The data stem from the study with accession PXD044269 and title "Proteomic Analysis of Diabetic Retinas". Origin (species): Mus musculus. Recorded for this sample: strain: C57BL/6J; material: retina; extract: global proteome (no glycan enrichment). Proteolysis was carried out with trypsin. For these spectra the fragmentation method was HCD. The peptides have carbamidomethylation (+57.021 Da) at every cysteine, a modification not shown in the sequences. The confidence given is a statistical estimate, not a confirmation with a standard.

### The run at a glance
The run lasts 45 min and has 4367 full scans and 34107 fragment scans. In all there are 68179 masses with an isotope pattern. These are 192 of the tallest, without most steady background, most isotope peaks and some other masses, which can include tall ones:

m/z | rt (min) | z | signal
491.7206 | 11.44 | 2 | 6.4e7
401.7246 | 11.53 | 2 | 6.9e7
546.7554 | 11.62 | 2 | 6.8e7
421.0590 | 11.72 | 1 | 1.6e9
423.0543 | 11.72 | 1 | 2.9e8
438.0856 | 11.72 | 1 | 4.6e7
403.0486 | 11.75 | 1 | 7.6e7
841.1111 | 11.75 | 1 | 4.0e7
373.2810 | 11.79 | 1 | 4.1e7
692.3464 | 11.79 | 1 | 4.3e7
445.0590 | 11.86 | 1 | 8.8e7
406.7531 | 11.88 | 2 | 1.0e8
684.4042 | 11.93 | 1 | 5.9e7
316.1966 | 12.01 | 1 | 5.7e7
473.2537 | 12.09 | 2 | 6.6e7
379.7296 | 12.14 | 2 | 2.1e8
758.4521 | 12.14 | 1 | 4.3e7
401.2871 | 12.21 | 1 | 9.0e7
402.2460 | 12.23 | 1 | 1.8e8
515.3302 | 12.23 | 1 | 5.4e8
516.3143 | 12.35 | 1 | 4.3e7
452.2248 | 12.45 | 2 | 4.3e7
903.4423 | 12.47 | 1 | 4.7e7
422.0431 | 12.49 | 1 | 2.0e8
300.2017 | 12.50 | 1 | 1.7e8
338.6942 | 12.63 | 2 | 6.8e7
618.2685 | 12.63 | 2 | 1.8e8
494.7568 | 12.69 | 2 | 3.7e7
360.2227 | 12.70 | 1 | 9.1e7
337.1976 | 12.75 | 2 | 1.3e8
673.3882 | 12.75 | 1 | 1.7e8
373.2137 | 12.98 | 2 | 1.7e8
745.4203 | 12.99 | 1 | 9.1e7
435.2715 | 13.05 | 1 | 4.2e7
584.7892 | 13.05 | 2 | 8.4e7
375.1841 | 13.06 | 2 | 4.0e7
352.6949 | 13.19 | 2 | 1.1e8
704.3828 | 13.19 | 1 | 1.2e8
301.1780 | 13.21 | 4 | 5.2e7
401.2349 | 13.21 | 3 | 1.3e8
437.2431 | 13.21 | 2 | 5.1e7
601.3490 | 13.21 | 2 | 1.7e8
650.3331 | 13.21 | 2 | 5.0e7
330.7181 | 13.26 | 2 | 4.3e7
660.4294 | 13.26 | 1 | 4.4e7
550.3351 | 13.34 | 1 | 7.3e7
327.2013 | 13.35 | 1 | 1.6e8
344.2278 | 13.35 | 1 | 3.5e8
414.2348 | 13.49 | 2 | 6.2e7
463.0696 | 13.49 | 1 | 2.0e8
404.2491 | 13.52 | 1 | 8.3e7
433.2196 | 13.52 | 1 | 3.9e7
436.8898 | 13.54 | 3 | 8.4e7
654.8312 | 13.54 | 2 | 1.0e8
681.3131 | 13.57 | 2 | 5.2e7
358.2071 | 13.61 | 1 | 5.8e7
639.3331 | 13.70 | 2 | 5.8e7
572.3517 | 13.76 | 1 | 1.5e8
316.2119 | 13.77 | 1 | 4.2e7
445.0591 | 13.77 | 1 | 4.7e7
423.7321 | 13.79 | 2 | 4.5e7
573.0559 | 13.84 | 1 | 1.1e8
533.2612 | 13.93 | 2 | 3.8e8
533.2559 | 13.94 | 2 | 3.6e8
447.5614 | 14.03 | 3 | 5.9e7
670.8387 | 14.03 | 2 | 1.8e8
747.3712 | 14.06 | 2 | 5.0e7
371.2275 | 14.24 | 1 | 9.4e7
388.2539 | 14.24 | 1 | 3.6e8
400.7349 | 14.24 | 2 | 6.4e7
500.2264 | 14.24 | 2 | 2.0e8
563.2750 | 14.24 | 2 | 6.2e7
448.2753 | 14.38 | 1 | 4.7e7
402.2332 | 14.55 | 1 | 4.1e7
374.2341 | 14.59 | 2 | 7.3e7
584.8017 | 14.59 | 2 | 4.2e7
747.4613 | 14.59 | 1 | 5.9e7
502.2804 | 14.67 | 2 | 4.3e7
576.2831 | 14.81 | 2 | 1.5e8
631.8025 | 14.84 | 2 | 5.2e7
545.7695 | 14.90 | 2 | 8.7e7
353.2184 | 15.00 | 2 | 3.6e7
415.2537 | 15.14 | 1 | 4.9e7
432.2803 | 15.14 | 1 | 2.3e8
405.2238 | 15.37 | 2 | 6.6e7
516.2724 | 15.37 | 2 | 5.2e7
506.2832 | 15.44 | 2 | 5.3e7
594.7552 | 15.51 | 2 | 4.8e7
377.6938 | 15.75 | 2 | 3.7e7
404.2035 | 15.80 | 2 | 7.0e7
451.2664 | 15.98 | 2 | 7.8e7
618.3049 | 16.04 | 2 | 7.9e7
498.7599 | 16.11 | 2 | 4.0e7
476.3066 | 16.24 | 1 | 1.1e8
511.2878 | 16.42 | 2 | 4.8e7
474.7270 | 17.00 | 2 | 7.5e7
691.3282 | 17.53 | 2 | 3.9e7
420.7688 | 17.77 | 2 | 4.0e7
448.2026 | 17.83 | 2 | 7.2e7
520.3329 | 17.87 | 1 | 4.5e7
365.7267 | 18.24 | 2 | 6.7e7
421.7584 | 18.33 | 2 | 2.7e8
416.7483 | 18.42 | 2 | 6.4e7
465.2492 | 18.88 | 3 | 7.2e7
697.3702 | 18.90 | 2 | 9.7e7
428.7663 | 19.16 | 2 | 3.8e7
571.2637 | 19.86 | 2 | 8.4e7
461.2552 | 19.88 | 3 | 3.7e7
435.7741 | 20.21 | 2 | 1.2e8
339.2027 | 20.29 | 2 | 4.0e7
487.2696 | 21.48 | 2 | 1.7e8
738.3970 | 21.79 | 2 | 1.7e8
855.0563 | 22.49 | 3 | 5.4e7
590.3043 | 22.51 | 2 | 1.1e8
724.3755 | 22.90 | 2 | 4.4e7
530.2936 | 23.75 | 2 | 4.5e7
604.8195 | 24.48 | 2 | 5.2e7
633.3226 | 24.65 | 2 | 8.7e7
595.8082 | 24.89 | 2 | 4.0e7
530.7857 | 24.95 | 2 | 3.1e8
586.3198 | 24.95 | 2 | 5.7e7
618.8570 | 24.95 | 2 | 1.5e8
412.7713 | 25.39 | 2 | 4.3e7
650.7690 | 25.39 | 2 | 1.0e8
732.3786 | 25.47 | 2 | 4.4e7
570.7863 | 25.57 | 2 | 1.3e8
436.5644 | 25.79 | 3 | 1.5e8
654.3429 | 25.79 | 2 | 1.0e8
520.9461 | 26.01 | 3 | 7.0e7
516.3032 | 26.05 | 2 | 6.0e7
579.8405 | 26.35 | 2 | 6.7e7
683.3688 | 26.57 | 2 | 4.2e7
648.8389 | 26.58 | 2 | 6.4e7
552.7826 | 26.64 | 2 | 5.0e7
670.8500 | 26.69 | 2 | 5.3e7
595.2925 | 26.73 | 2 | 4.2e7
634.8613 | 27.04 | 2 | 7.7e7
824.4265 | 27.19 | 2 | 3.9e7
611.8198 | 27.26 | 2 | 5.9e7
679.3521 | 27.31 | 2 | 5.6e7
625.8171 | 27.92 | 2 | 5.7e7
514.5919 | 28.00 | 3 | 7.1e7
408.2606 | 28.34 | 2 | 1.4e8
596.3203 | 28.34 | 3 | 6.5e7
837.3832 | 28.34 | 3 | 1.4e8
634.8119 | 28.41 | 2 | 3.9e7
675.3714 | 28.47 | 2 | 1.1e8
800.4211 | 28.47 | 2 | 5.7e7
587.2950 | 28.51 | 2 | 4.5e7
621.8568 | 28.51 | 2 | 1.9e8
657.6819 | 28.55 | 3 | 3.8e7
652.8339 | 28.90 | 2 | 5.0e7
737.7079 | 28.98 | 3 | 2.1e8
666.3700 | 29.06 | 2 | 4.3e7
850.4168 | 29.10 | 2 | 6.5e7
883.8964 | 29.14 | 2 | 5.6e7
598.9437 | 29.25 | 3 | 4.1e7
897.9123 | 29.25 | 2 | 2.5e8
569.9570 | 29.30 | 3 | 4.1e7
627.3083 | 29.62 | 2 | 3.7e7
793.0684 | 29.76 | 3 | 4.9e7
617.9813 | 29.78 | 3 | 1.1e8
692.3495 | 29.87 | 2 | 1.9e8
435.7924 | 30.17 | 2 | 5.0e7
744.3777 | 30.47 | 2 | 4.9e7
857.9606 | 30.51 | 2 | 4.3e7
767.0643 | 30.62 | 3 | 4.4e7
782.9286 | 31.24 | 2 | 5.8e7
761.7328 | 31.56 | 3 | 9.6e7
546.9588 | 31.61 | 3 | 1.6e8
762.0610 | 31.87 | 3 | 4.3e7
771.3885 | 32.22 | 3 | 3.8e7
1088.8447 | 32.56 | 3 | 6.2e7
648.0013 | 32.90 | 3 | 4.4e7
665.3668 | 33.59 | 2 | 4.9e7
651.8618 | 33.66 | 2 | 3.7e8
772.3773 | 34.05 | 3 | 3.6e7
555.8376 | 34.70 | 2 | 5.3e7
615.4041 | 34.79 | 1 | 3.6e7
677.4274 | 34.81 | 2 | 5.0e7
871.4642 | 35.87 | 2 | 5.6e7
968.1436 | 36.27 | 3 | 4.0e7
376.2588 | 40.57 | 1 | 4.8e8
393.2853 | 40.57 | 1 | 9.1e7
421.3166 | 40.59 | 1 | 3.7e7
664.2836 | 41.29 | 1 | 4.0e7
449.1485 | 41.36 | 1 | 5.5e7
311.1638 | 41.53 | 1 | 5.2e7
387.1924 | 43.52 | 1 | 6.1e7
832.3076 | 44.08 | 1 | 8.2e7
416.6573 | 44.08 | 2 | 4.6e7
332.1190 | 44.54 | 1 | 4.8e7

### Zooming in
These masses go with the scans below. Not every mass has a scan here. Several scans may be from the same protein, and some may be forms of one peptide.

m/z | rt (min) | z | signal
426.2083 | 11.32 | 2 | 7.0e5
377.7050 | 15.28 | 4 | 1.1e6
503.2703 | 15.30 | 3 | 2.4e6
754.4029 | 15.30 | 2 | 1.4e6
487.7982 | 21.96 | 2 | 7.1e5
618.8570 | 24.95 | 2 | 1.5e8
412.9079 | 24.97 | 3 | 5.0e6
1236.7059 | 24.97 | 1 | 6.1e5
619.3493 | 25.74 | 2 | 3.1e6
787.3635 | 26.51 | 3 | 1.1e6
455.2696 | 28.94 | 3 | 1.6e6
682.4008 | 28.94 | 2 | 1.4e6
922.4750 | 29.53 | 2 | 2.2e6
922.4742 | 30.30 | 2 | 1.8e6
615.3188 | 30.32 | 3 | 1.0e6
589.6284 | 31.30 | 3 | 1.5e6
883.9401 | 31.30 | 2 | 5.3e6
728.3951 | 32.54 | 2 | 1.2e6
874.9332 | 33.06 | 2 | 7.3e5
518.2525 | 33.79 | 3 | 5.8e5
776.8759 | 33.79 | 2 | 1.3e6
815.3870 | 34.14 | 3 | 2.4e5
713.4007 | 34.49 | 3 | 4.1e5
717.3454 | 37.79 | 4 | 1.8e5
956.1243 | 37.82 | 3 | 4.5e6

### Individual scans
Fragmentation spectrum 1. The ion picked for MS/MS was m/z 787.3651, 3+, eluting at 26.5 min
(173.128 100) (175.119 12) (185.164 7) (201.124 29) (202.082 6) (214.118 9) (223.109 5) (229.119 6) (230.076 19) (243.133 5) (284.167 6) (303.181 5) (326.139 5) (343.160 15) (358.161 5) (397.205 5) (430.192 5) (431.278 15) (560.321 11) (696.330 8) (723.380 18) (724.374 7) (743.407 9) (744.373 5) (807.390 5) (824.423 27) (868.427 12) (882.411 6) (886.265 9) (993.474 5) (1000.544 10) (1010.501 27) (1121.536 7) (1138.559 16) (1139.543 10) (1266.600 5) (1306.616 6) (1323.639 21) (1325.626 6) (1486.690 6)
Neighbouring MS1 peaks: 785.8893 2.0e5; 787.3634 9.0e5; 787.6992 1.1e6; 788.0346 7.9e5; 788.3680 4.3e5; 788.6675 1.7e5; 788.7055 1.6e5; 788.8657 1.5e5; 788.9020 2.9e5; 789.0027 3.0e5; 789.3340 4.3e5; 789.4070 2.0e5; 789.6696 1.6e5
Match: TVNDLEDSYGQQWTYEQRK
Estimated confidence: 0.99
Peaks accounted for: a2 = 173.13, b2 = 201.12, y7 = 1010.50, y6 = 824.42, y10 = 1323.64, int(ND) = 230.08, y5 = 723.38, y8 = 1138.56, int(NDL) = 343.16, y3 = 431.28, y4 = 560.32, int(VN) = 214.12, y8-NH3 = 1121.54, int(DL) = 229.12, int(ND-CO) = 202.08, y11 = 1486.69, y10-NH3 = 1306.62, b4 = 430.19, int(LE) = 243.13, int(DLE) = 358.16, y9 = 1266.60, y6-NH3 = 807.39, y7-NH3 = 993.47

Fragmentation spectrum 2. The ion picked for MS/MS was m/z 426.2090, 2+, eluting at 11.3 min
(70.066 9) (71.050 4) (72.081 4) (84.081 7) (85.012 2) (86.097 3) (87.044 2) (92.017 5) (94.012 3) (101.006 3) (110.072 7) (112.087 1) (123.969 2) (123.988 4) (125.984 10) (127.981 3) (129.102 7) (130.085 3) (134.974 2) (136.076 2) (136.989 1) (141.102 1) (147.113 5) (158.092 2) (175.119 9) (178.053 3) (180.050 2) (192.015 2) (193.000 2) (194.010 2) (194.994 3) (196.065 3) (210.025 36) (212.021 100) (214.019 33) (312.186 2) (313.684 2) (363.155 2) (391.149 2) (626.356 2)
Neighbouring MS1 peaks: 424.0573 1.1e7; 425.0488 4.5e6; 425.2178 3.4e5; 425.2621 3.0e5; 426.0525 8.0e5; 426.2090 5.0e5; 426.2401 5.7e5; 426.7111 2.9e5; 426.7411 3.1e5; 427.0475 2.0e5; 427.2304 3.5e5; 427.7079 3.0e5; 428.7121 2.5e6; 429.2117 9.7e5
Match: GSSVDSATK
Estimated confidence: 0.40
Peaks accounted for: y1-H2O = 129.10, imm K-NH3 = 84.08, y1 = 147.11, imm V = 72.08, y1-NH3 = 130.09

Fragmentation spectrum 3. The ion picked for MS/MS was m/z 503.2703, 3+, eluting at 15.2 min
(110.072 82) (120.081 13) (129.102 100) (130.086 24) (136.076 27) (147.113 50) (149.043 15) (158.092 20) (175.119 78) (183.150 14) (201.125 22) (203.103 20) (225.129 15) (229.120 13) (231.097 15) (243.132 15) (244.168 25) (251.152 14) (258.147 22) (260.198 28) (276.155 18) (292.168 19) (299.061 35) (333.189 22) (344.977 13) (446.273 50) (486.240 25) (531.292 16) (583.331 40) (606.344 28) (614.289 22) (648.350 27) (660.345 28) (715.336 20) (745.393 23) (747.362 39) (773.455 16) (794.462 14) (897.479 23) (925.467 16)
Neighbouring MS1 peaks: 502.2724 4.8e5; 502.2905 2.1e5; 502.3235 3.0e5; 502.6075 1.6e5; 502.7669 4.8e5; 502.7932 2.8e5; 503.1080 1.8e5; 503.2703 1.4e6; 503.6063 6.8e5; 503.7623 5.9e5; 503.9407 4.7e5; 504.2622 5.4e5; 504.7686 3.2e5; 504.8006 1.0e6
Match: AREEQTPLHIASR
Estimated confidence: 0.99
Peaks accounted for: imm H = 110.07, y1 = 175.12, y4 = 446.27, y5 = 583.33, a8 = 897.48, y3 = 333.19, b5 = 614.29, y1-NH3 = 158.09, b6 = 715.34, y5²⁺ = 292.17, b8 = 925.47

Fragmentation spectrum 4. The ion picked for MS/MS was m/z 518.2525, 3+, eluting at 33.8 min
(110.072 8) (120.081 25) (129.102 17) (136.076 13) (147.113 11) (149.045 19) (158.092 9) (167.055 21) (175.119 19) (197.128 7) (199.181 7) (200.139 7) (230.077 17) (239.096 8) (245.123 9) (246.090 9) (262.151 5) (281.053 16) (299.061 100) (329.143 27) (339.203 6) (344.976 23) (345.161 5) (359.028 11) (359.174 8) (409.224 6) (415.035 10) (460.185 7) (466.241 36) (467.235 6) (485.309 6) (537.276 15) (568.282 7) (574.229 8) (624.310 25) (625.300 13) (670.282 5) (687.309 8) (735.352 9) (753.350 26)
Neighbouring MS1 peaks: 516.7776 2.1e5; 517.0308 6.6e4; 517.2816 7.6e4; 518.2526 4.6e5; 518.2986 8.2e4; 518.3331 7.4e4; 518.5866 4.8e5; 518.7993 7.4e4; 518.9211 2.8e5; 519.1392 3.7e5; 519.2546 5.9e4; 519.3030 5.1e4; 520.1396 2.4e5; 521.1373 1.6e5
Match: NDVMNLLESAGFSR
Estimated confidence: 0.99
Peaks accounted for: y4 = 466.24, b3 = 329.14, y7 = 753.35, imm F = 120.08, y6 = 624.31, y1 = 175.12, b2 = 230.08, y5 = 537.28, int(MN) = 246.09, y1-NH3 = 158.09, y2-NH3 = 245.12, b6 = 687.31, int(MNL) = 359.17, b5 = 574.23, b4 = 460.19, int(VMN) = 345.16, y2 = 262.15, b6-NH3 = 670.28

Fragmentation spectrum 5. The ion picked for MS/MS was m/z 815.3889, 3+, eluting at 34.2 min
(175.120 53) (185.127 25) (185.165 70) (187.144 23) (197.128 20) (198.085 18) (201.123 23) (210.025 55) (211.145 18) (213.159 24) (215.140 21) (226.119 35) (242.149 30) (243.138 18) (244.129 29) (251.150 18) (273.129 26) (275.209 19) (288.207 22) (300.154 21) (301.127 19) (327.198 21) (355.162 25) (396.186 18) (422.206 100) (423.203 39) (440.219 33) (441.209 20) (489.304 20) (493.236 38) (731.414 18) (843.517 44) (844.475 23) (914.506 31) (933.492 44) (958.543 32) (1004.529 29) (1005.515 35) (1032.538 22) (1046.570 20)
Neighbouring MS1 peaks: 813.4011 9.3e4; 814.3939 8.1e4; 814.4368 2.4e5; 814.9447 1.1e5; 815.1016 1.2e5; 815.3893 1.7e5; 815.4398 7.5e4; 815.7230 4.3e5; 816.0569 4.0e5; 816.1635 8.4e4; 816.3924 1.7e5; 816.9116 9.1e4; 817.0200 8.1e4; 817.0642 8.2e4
Match: not identified

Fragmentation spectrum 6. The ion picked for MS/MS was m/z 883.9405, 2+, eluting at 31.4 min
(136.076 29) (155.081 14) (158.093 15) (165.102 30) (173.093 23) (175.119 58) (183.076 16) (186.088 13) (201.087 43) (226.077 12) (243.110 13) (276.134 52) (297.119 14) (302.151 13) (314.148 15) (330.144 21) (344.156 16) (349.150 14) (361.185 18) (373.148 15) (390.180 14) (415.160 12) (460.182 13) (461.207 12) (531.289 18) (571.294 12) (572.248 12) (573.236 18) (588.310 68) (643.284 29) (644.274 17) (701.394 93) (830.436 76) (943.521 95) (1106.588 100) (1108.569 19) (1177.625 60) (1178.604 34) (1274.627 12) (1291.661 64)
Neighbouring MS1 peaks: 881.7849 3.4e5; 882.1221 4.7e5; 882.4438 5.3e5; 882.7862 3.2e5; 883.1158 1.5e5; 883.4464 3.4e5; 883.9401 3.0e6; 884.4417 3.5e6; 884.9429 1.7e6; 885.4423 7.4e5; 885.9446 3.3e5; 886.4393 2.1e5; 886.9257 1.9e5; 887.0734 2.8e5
Match: EAFQNAYLELGGLGER
Estimated confidence: 0.99
Peaks accounted for: y10 = 1106.59, y9 = 943.52, y7 = 701.39, y8 = 830.44, y6 = 588.31, y12 = 1291.66, y11 = 1177.63, y1 = 175.12, int(FQ) = 276.13, b2 = 201.09, imm Y = 136.08, b6-H2O = 643.28, a2 = 173.09, b3-H2O = 330.14, y3 = 361.19, y5 = 531.29, b5-NH3 = 573.24, b6-NH3 = 644.27, b2-H2O = 183.08, y3-NH3 = 344.16, y1-NH3 = 158.09, int(QNA) = 314.15, int(FQN) = 390.18, int(NAY) = 349.15, int(QN) = 243.11, int(NA) = 186.09, b5-H2O = 572.25, y12-NH3 = 1274.63

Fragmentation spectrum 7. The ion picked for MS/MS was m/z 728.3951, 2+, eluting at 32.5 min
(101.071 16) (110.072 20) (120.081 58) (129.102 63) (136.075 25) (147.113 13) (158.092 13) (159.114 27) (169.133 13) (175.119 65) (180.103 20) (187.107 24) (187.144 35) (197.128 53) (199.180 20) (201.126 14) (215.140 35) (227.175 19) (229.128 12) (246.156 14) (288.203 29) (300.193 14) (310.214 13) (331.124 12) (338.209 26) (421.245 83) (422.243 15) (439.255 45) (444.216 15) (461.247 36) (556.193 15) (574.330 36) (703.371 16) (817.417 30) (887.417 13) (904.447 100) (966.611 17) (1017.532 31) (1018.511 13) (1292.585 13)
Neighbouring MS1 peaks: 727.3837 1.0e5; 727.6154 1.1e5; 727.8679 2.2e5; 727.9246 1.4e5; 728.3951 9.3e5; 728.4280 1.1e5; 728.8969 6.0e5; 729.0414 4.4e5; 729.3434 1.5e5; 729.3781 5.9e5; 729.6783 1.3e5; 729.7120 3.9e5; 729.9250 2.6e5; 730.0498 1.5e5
Match: [Gln->pyro-Glu]-QLLTLSNELSQAR
Estimated confidence: 0.99
Peaks accounted for: y8 = 904.45, b4-H2O = 421.25, y1 = 175.12, a2 = 197.13, b4 = 439.26, y4 = 461.25, y5 = 574.33, int(LT-CO) = 187.14, int(LT) = 215.14, y9 = 1017.53, y7 = 817.42, b3 = 338.21, int(LL-CO) = 199.18, int(LL) = 227.18, imm Q = 101.07, y6 = 703.37, y4-NH3 = 444.22, y2 = 246.16, a3 = 310.21, y8-NH3 = 887.42, y1-NH3 = 158.09, y2-NH3 = 229.13, int(SNE) = 331.12

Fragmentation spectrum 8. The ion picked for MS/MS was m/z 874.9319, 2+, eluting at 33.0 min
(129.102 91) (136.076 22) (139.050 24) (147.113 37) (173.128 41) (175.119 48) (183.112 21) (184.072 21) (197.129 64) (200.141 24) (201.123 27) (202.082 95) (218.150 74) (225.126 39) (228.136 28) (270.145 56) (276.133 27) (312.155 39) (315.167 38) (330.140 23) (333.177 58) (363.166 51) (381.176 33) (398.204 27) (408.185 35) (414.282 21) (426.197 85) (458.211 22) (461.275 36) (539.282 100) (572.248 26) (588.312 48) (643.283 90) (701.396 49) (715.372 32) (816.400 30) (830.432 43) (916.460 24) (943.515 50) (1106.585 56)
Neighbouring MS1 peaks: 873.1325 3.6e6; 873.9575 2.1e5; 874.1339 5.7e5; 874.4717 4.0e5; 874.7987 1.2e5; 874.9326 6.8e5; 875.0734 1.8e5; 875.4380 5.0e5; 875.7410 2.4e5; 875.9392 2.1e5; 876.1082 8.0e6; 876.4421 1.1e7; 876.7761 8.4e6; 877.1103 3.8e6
Relative to scan 6, this peptide measures about 18.02 Da lighter. Shared peaks include scan 6's y1, y6, y7, y8, y9 and y10.
Match: [Glu->pyro-Glu]-EAFQNAYLELGGLGER
Estimated confidence: 0.75
Peaks accounted for: b6 = 643.28, y10 = 1106.59, y9 = 943.52, y7 = 701.40, y1 = 175.12, y6 = 588.31, y8 = 830.43, int(LGG) = 228.14, b5 = 572.25, b3 = 330.14, b4 = 458.21, imm Y = 136.08

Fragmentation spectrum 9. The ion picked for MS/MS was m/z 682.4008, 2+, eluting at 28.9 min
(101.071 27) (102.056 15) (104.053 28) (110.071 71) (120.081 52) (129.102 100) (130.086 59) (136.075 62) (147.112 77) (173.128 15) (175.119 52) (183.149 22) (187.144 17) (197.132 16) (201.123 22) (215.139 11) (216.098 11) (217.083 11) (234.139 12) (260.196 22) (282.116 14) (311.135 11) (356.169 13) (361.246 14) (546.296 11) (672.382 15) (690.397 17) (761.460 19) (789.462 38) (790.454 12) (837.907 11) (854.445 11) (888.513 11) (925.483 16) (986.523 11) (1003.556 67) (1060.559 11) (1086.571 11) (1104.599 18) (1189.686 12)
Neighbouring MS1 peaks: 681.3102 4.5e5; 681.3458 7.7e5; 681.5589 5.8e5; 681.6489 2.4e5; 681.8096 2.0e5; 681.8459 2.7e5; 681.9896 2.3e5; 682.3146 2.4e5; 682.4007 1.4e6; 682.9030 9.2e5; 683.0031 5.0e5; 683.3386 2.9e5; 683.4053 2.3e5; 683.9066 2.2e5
Match: RLGYISVVDTLK
Estimated confidence: 0.99
Peaks accounted for: y1-H2O = 129.10, y1 = 147.11, b9 = 1003.56, imm Y = 136.08, y1-NH3 = 130.09, b7 = 789.46, y2 = 260.20, int(IS) = 201.12, a7 = 761.46, b10 = 1104.60, b6 = 690.40, int(TL-CO) = 187.14, int(IS-CO) = 173.13, b6-H2O = 672.38, y3 = 361.25, y11-H2O = 1189.69, int(DT) = 217.08, b9-NH3 = 986.52, b8 = 888.51, int(TL) = 215.14

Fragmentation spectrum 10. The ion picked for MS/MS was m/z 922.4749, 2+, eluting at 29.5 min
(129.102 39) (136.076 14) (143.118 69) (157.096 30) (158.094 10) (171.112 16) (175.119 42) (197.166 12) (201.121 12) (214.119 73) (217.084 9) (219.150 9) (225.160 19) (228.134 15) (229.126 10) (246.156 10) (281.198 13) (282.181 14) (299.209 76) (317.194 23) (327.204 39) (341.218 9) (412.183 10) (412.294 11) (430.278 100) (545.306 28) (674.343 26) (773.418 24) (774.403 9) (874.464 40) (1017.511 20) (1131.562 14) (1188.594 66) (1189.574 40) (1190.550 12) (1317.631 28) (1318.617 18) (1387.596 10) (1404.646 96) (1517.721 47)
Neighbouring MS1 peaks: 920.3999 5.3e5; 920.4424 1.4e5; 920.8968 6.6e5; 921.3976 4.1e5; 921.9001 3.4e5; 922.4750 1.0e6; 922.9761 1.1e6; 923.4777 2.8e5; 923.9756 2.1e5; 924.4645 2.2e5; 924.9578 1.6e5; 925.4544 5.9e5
Match: GVGIISEGNE[Methyl]TVEDIAAR
Estimated confidence: 0.90
Peaks accounted for: y4 = 430.28, y13 = 1404.65, a4 = 299.21, b3 = 214.12, int(GI-CO) = 143.12, y11 = 1188.59, y14 = 1517.72, y1 = 175.12, y8 = 874.46, b4 = 327.20, a2 = 129.10, b2 = 157.10, y5 = 545.31, y12 = 1317.63, y6 = 674.34, y7 = 773.42, y3 = 317.19, y9 = 1017.51, int(GI) = 171.11, y10 = 1131.56, y2 = 246.16, y1-NH3 = 158.09, y2-NH3 = 229.13, int(SE) = 217.08

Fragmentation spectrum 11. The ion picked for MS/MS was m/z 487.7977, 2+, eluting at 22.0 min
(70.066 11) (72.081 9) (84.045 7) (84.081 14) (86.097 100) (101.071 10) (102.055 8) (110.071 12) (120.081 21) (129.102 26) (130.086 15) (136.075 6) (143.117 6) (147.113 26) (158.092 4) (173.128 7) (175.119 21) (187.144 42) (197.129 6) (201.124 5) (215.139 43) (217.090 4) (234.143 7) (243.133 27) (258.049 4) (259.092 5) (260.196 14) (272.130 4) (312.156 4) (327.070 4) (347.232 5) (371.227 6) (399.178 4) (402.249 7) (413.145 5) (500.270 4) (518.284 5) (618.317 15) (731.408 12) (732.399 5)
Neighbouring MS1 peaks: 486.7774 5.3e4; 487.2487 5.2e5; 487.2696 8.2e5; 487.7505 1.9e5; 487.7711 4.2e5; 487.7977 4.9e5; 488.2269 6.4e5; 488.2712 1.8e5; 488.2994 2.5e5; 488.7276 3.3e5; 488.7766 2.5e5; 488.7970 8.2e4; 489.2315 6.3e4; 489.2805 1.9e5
Match: TLVDIAKSK
Estimated confidence: 0.30
Other possibilities: TLQSVVLSK (0.25)
The evidence is split between these peptides.
Fragments explained for the leading candidate: imm L/I = 86.10, b2 = 215.14, a2 = 187.14, y1 = 147.11, y1-H2O = 129.10, y1-NH3 = 130.09, imm K-NH3 = 84.08, imm V = 72.08, y2 = 234.14, b7²⁺ = 371.23, b2-H2O = 197.13

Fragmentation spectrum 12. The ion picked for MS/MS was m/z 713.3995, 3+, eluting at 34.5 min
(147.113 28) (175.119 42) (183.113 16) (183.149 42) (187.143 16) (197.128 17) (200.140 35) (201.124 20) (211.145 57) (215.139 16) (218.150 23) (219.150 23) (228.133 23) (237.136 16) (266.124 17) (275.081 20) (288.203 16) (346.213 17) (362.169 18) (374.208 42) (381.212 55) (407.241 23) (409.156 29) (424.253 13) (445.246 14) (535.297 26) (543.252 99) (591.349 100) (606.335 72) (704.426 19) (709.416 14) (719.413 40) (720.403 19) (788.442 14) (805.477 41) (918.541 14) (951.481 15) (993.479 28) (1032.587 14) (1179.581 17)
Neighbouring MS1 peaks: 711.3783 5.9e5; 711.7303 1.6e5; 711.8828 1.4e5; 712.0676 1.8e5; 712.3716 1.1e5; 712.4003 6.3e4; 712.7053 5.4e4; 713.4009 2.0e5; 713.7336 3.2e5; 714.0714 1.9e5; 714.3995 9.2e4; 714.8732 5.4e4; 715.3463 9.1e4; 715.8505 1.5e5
Match: GLVHQAICNLNITLPIYAK
Estimated confidence: 0.99
Peaks accounted for: y5 = 591.35, b6 = 606.34, int(LP) = 211.15, y3 = 381.21, int(PIY) = 374.21, int(LP-CO) = 183.15, y7 = 805.48, b7 = 719.41, y2-H2O = 200.14, y1 = 147.11, b9 = 993.48, b5 = 535.30, b4 = 407.24, y2 = 218.15, int(NL) = 228.13, y2-NH3 = 201.12, int(CN) = 275.08, y6 = 704.43, int(IT-H2O) = 197.13, int(HQ) = 266.12, int(IT) = 215.14, int(VH) = 237.14, int(IT-CO) = 187.14, y7-NH3 = 788.44, y18-NH3²⁺ = 1032.59, int(PIYA) = 445.25

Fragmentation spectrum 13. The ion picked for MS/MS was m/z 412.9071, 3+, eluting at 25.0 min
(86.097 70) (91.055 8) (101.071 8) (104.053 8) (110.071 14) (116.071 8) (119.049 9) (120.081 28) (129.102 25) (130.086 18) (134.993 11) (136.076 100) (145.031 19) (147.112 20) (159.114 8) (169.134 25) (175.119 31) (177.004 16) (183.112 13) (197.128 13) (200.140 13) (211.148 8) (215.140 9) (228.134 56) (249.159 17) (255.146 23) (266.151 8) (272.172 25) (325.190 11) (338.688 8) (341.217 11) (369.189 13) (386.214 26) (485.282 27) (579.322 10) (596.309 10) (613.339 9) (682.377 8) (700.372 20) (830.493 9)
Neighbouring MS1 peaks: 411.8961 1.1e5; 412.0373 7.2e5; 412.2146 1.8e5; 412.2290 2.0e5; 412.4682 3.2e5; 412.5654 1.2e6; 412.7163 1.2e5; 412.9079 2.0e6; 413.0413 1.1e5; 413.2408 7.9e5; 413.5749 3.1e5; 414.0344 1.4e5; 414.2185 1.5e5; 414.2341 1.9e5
Match: LNIPVSQVNPR
Estimated confidence: 0.99
Peaks accounted for: imm L/I = 86.10, b2 = 228.13, y1 = 175.12, y4 = 485.28, y3 = 386.21, y2 = 272.17, int(PV-CO) = 169.13, y2-NH3 = 255.15, y6 = 700.37, int(PV) = 197.13, a2 = 200.14, y3-NH3 = 369.19, b3 = 341.22, y5-NH3 = 596.31, y5 = 613.34, imm Q = 101.07

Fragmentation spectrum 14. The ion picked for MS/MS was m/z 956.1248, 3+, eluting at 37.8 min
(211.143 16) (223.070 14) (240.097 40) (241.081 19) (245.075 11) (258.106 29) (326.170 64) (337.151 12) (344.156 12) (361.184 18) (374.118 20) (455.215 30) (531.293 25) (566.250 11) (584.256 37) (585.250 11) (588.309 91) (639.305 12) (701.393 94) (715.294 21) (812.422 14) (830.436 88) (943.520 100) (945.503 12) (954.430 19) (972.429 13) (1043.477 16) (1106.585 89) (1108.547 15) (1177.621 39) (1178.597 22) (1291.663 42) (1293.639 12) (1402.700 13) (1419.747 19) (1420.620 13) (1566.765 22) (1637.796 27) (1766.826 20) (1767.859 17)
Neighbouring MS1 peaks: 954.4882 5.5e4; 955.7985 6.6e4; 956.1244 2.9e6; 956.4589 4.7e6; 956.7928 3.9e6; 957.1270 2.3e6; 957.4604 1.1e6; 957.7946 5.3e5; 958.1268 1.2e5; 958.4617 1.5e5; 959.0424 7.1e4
Compared with scan 6, this peptide measures about 1099.49 Da heavier. Recurring here: that scan's y5, y6, y7, y8, y9, y10, y11 and y12.
Match: EQPLDEEMKEAFQNAYLELGGLGER
Estimated confidence: 0.99
Peaks accounted for: y9 = 943.52, y7 = 701.39, y6 = 588.31, y10 = 1106.59, y8 = 830.44, int(PLD) = 326.17, y12 = 1291.66, b2-H2O = 240.10, y11 = 1177.62, int(PLDEE) = 584.26, int(PLDE) = 455.22, b2 = 258.11, y5 = 531.29, int(PLDEEM) = 715.29, int(DEE) = 374.12, b2-NH3 = 241.08, y3 = 361.18, int(PL) = 211.14, y8-H2O = 812.42, y13-NH3 = 1402.70, y3-NH3 = 344.16, b3-H2O = 337.15, b5-NH3 = 566.25, int(DE) = 245.08

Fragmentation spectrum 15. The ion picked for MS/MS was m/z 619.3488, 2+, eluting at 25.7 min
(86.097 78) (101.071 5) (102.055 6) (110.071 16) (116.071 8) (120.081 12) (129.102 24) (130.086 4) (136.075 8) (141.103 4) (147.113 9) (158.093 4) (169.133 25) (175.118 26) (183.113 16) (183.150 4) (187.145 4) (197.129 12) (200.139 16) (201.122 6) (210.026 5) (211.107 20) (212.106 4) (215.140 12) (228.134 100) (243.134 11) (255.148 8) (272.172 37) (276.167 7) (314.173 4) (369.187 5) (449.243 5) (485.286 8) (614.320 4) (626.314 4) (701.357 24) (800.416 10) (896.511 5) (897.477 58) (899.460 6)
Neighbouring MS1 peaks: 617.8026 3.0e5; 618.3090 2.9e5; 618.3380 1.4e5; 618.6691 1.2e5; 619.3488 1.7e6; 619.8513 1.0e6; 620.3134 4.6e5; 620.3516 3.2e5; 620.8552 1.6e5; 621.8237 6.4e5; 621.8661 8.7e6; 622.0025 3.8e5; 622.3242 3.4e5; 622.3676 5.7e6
Against scan 13, this peptide measures about 0.98 Da heavier. Recurring here: that scan's b2, y1, y2 and y4. Shifted by that mass: that scan's y5 to 614.32, y6 to 701.36.
Match: LNIPVSQ[Deamidated]VNPR
Estimated confidence: 0.80
Other possibilities: LNIPVSQVN[Deamidated]PR (0.15)
The peaks do not settle the modification site.
Fragments explained for the leading candidate: b2 = 228.13, imm L/I = 86.10, y8 = 897.48, y2 = 272.17, y1 = 175.12, int(PV-CO) = 169.13, y6 = 701.36, b2-NH3 = 211.11, a2 = 200.14, int(PV) = 197.13, y2-NH3 = 255.15, y4 = 485.29, y8²⁺ = 449.24, y3-NH3 = 369.19, y1-NH3 = 158.09, int(PVSQ[Deamidated]VN) = 626.31, y5 = 614.32

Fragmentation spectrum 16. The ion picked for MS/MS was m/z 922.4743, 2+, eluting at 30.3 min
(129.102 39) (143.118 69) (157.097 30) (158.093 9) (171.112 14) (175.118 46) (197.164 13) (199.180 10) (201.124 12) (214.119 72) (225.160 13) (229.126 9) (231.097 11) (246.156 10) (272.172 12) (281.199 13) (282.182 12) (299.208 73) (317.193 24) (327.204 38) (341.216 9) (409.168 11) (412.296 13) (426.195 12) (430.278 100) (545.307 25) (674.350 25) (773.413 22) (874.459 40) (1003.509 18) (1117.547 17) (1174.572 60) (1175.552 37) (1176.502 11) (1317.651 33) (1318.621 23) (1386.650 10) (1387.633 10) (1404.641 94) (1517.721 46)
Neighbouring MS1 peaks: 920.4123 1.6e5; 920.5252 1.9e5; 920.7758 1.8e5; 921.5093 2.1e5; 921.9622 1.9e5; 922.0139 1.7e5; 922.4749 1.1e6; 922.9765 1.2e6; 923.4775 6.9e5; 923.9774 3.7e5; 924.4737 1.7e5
The same precursor as scan 10. A modification may sit on another residue here, which would move the fragments between the two sites. Recurring here: that scan's y4, y5, y6, y7, y8, y12, y13 and y14.
Match: GVGIISE[Methyl]GNETVEDIAAR
Estimated confidence: 0.90
Peaks accounted for: y4 = 430.28, y13 = 1404.64, a4 = 299.21, b3 = 214.12, int(GI-CO) = 143.12, y11 = 1174.57, y1 = 175.12, y14 = 1517.72, y8 = 874.46, a2 = 129.10, b4 = 327.20, y12 = 1317.65, b2 = 157.10, y6 = 674.35, y5 = 545.31, y3 = 317.19, y7 = 773.41, y9 = 1003.51, y10 = 1117.55, int(GI) = 171.11, int(IS) = 201.12, int(SE[Methyl]) = 231.10, y13-NH3 = 1387.63, y2 = 246.16, y13-H2O = 1386.65, y1-NH3 = 158.09, y2-NH3 = 229.13

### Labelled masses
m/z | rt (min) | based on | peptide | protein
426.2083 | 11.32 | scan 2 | GSSVDSATK (only a guess) | Ank2, if the peptide is right
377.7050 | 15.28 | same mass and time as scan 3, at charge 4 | AREEQTPLHIASR | Ank2
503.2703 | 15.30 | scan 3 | AREEQTPLHIASR | Ank2
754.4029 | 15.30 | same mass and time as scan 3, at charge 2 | AREEQTPLHIASR | Ank2
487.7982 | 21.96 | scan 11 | TLVDIAKSK (only a guess) | -
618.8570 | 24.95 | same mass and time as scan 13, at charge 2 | LNIPVSQVNPR | Atp1a3 (or a close relative)
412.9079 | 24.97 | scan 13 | LNIPVSQVNPR | Atp1a3 (or a close relative)
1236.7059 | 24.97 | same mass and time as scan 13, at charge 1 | LNIPVSQVNPR | Atp1a3 (or a close relative)
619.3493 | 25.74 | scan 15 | LNIPVSQ[Deamidated]VNPR (site uncertain) | Atp1a3 (or a close relative)
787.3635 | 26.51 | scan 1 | TVNDLEDSYGQQWTYEQRK | Atp1a3
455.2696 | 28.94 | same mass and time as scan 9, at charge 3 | RLGYISVVDTLK | Ank2 (or a close relative)
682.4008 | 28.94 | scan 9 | RLGYISVVDTLK | Ank2 (or a close relative)
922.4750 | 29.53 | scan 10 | GVGIISEGNE[Methyl]TVEDIAAR | Atp1a3 (or a close relative)
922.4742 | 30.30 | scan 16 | GVGIISE[Methyl]GNETVEDIAAR | Atp1a3 (or a close relative)
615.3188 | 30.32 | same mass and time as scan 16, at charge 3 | GVGIISE[Methyl]GNETVEDIAAR | Atp1a3 (or a close relative)
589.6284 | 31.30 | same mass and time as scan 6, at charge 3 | EAFQNAYLELGGLGER | Atp1a3
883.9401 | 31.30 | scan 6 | EAFQNAYLELGGLGER | Atp1a3
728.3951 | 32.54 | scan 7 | [Gln->pyro-Glu]-QLLTLSNELSQAR | Ezr
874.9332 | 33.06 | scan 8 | [Glu->pyro-Glu]-EAFQNAYLELGGLGER (uncertain) | Atp1a3, if the peptide is right
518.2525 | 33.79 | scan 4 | NDVMNLLESAGFSR | Smc3
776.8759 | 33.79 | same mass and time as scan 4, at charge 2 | NDVMNLLESAGFSR | Smc3
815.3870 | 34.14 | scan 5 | unknown | -
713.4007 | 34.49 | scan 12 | GLVHQAICNLNITLPIYAK | Ank2
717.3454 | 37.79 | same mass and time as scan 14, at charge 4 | EQPLDEEMKEAFQNAYLELGGLGER | Atp1a3
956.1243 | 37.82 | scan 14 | EQPLDEEMKEAFQNAYLELGGLGER | Atp1a3

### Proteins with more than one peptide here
- Scans 1, 6, 10, 13, 14, 15 and 16: 5 peptides of Sodium/potassium-transporting ATPase subunit alpha-3 (Atp1a3, Q6PIC6). These scans cover residues 517-541, 620-648 and 884-902 of its 1013 residues. 2 of the peptides could also come from a close relative. Scan 8 may belong here too.
- Scans 3, 9 and 12: 3 peptides of Ankyrin-2 (Ank2, Q8C8R3). These scans cover residues 494-506, 803-814 and 1406-1424 of its 3898 residues. 1 of the peptides could also come from a close relative. Scan 2 may belong here too.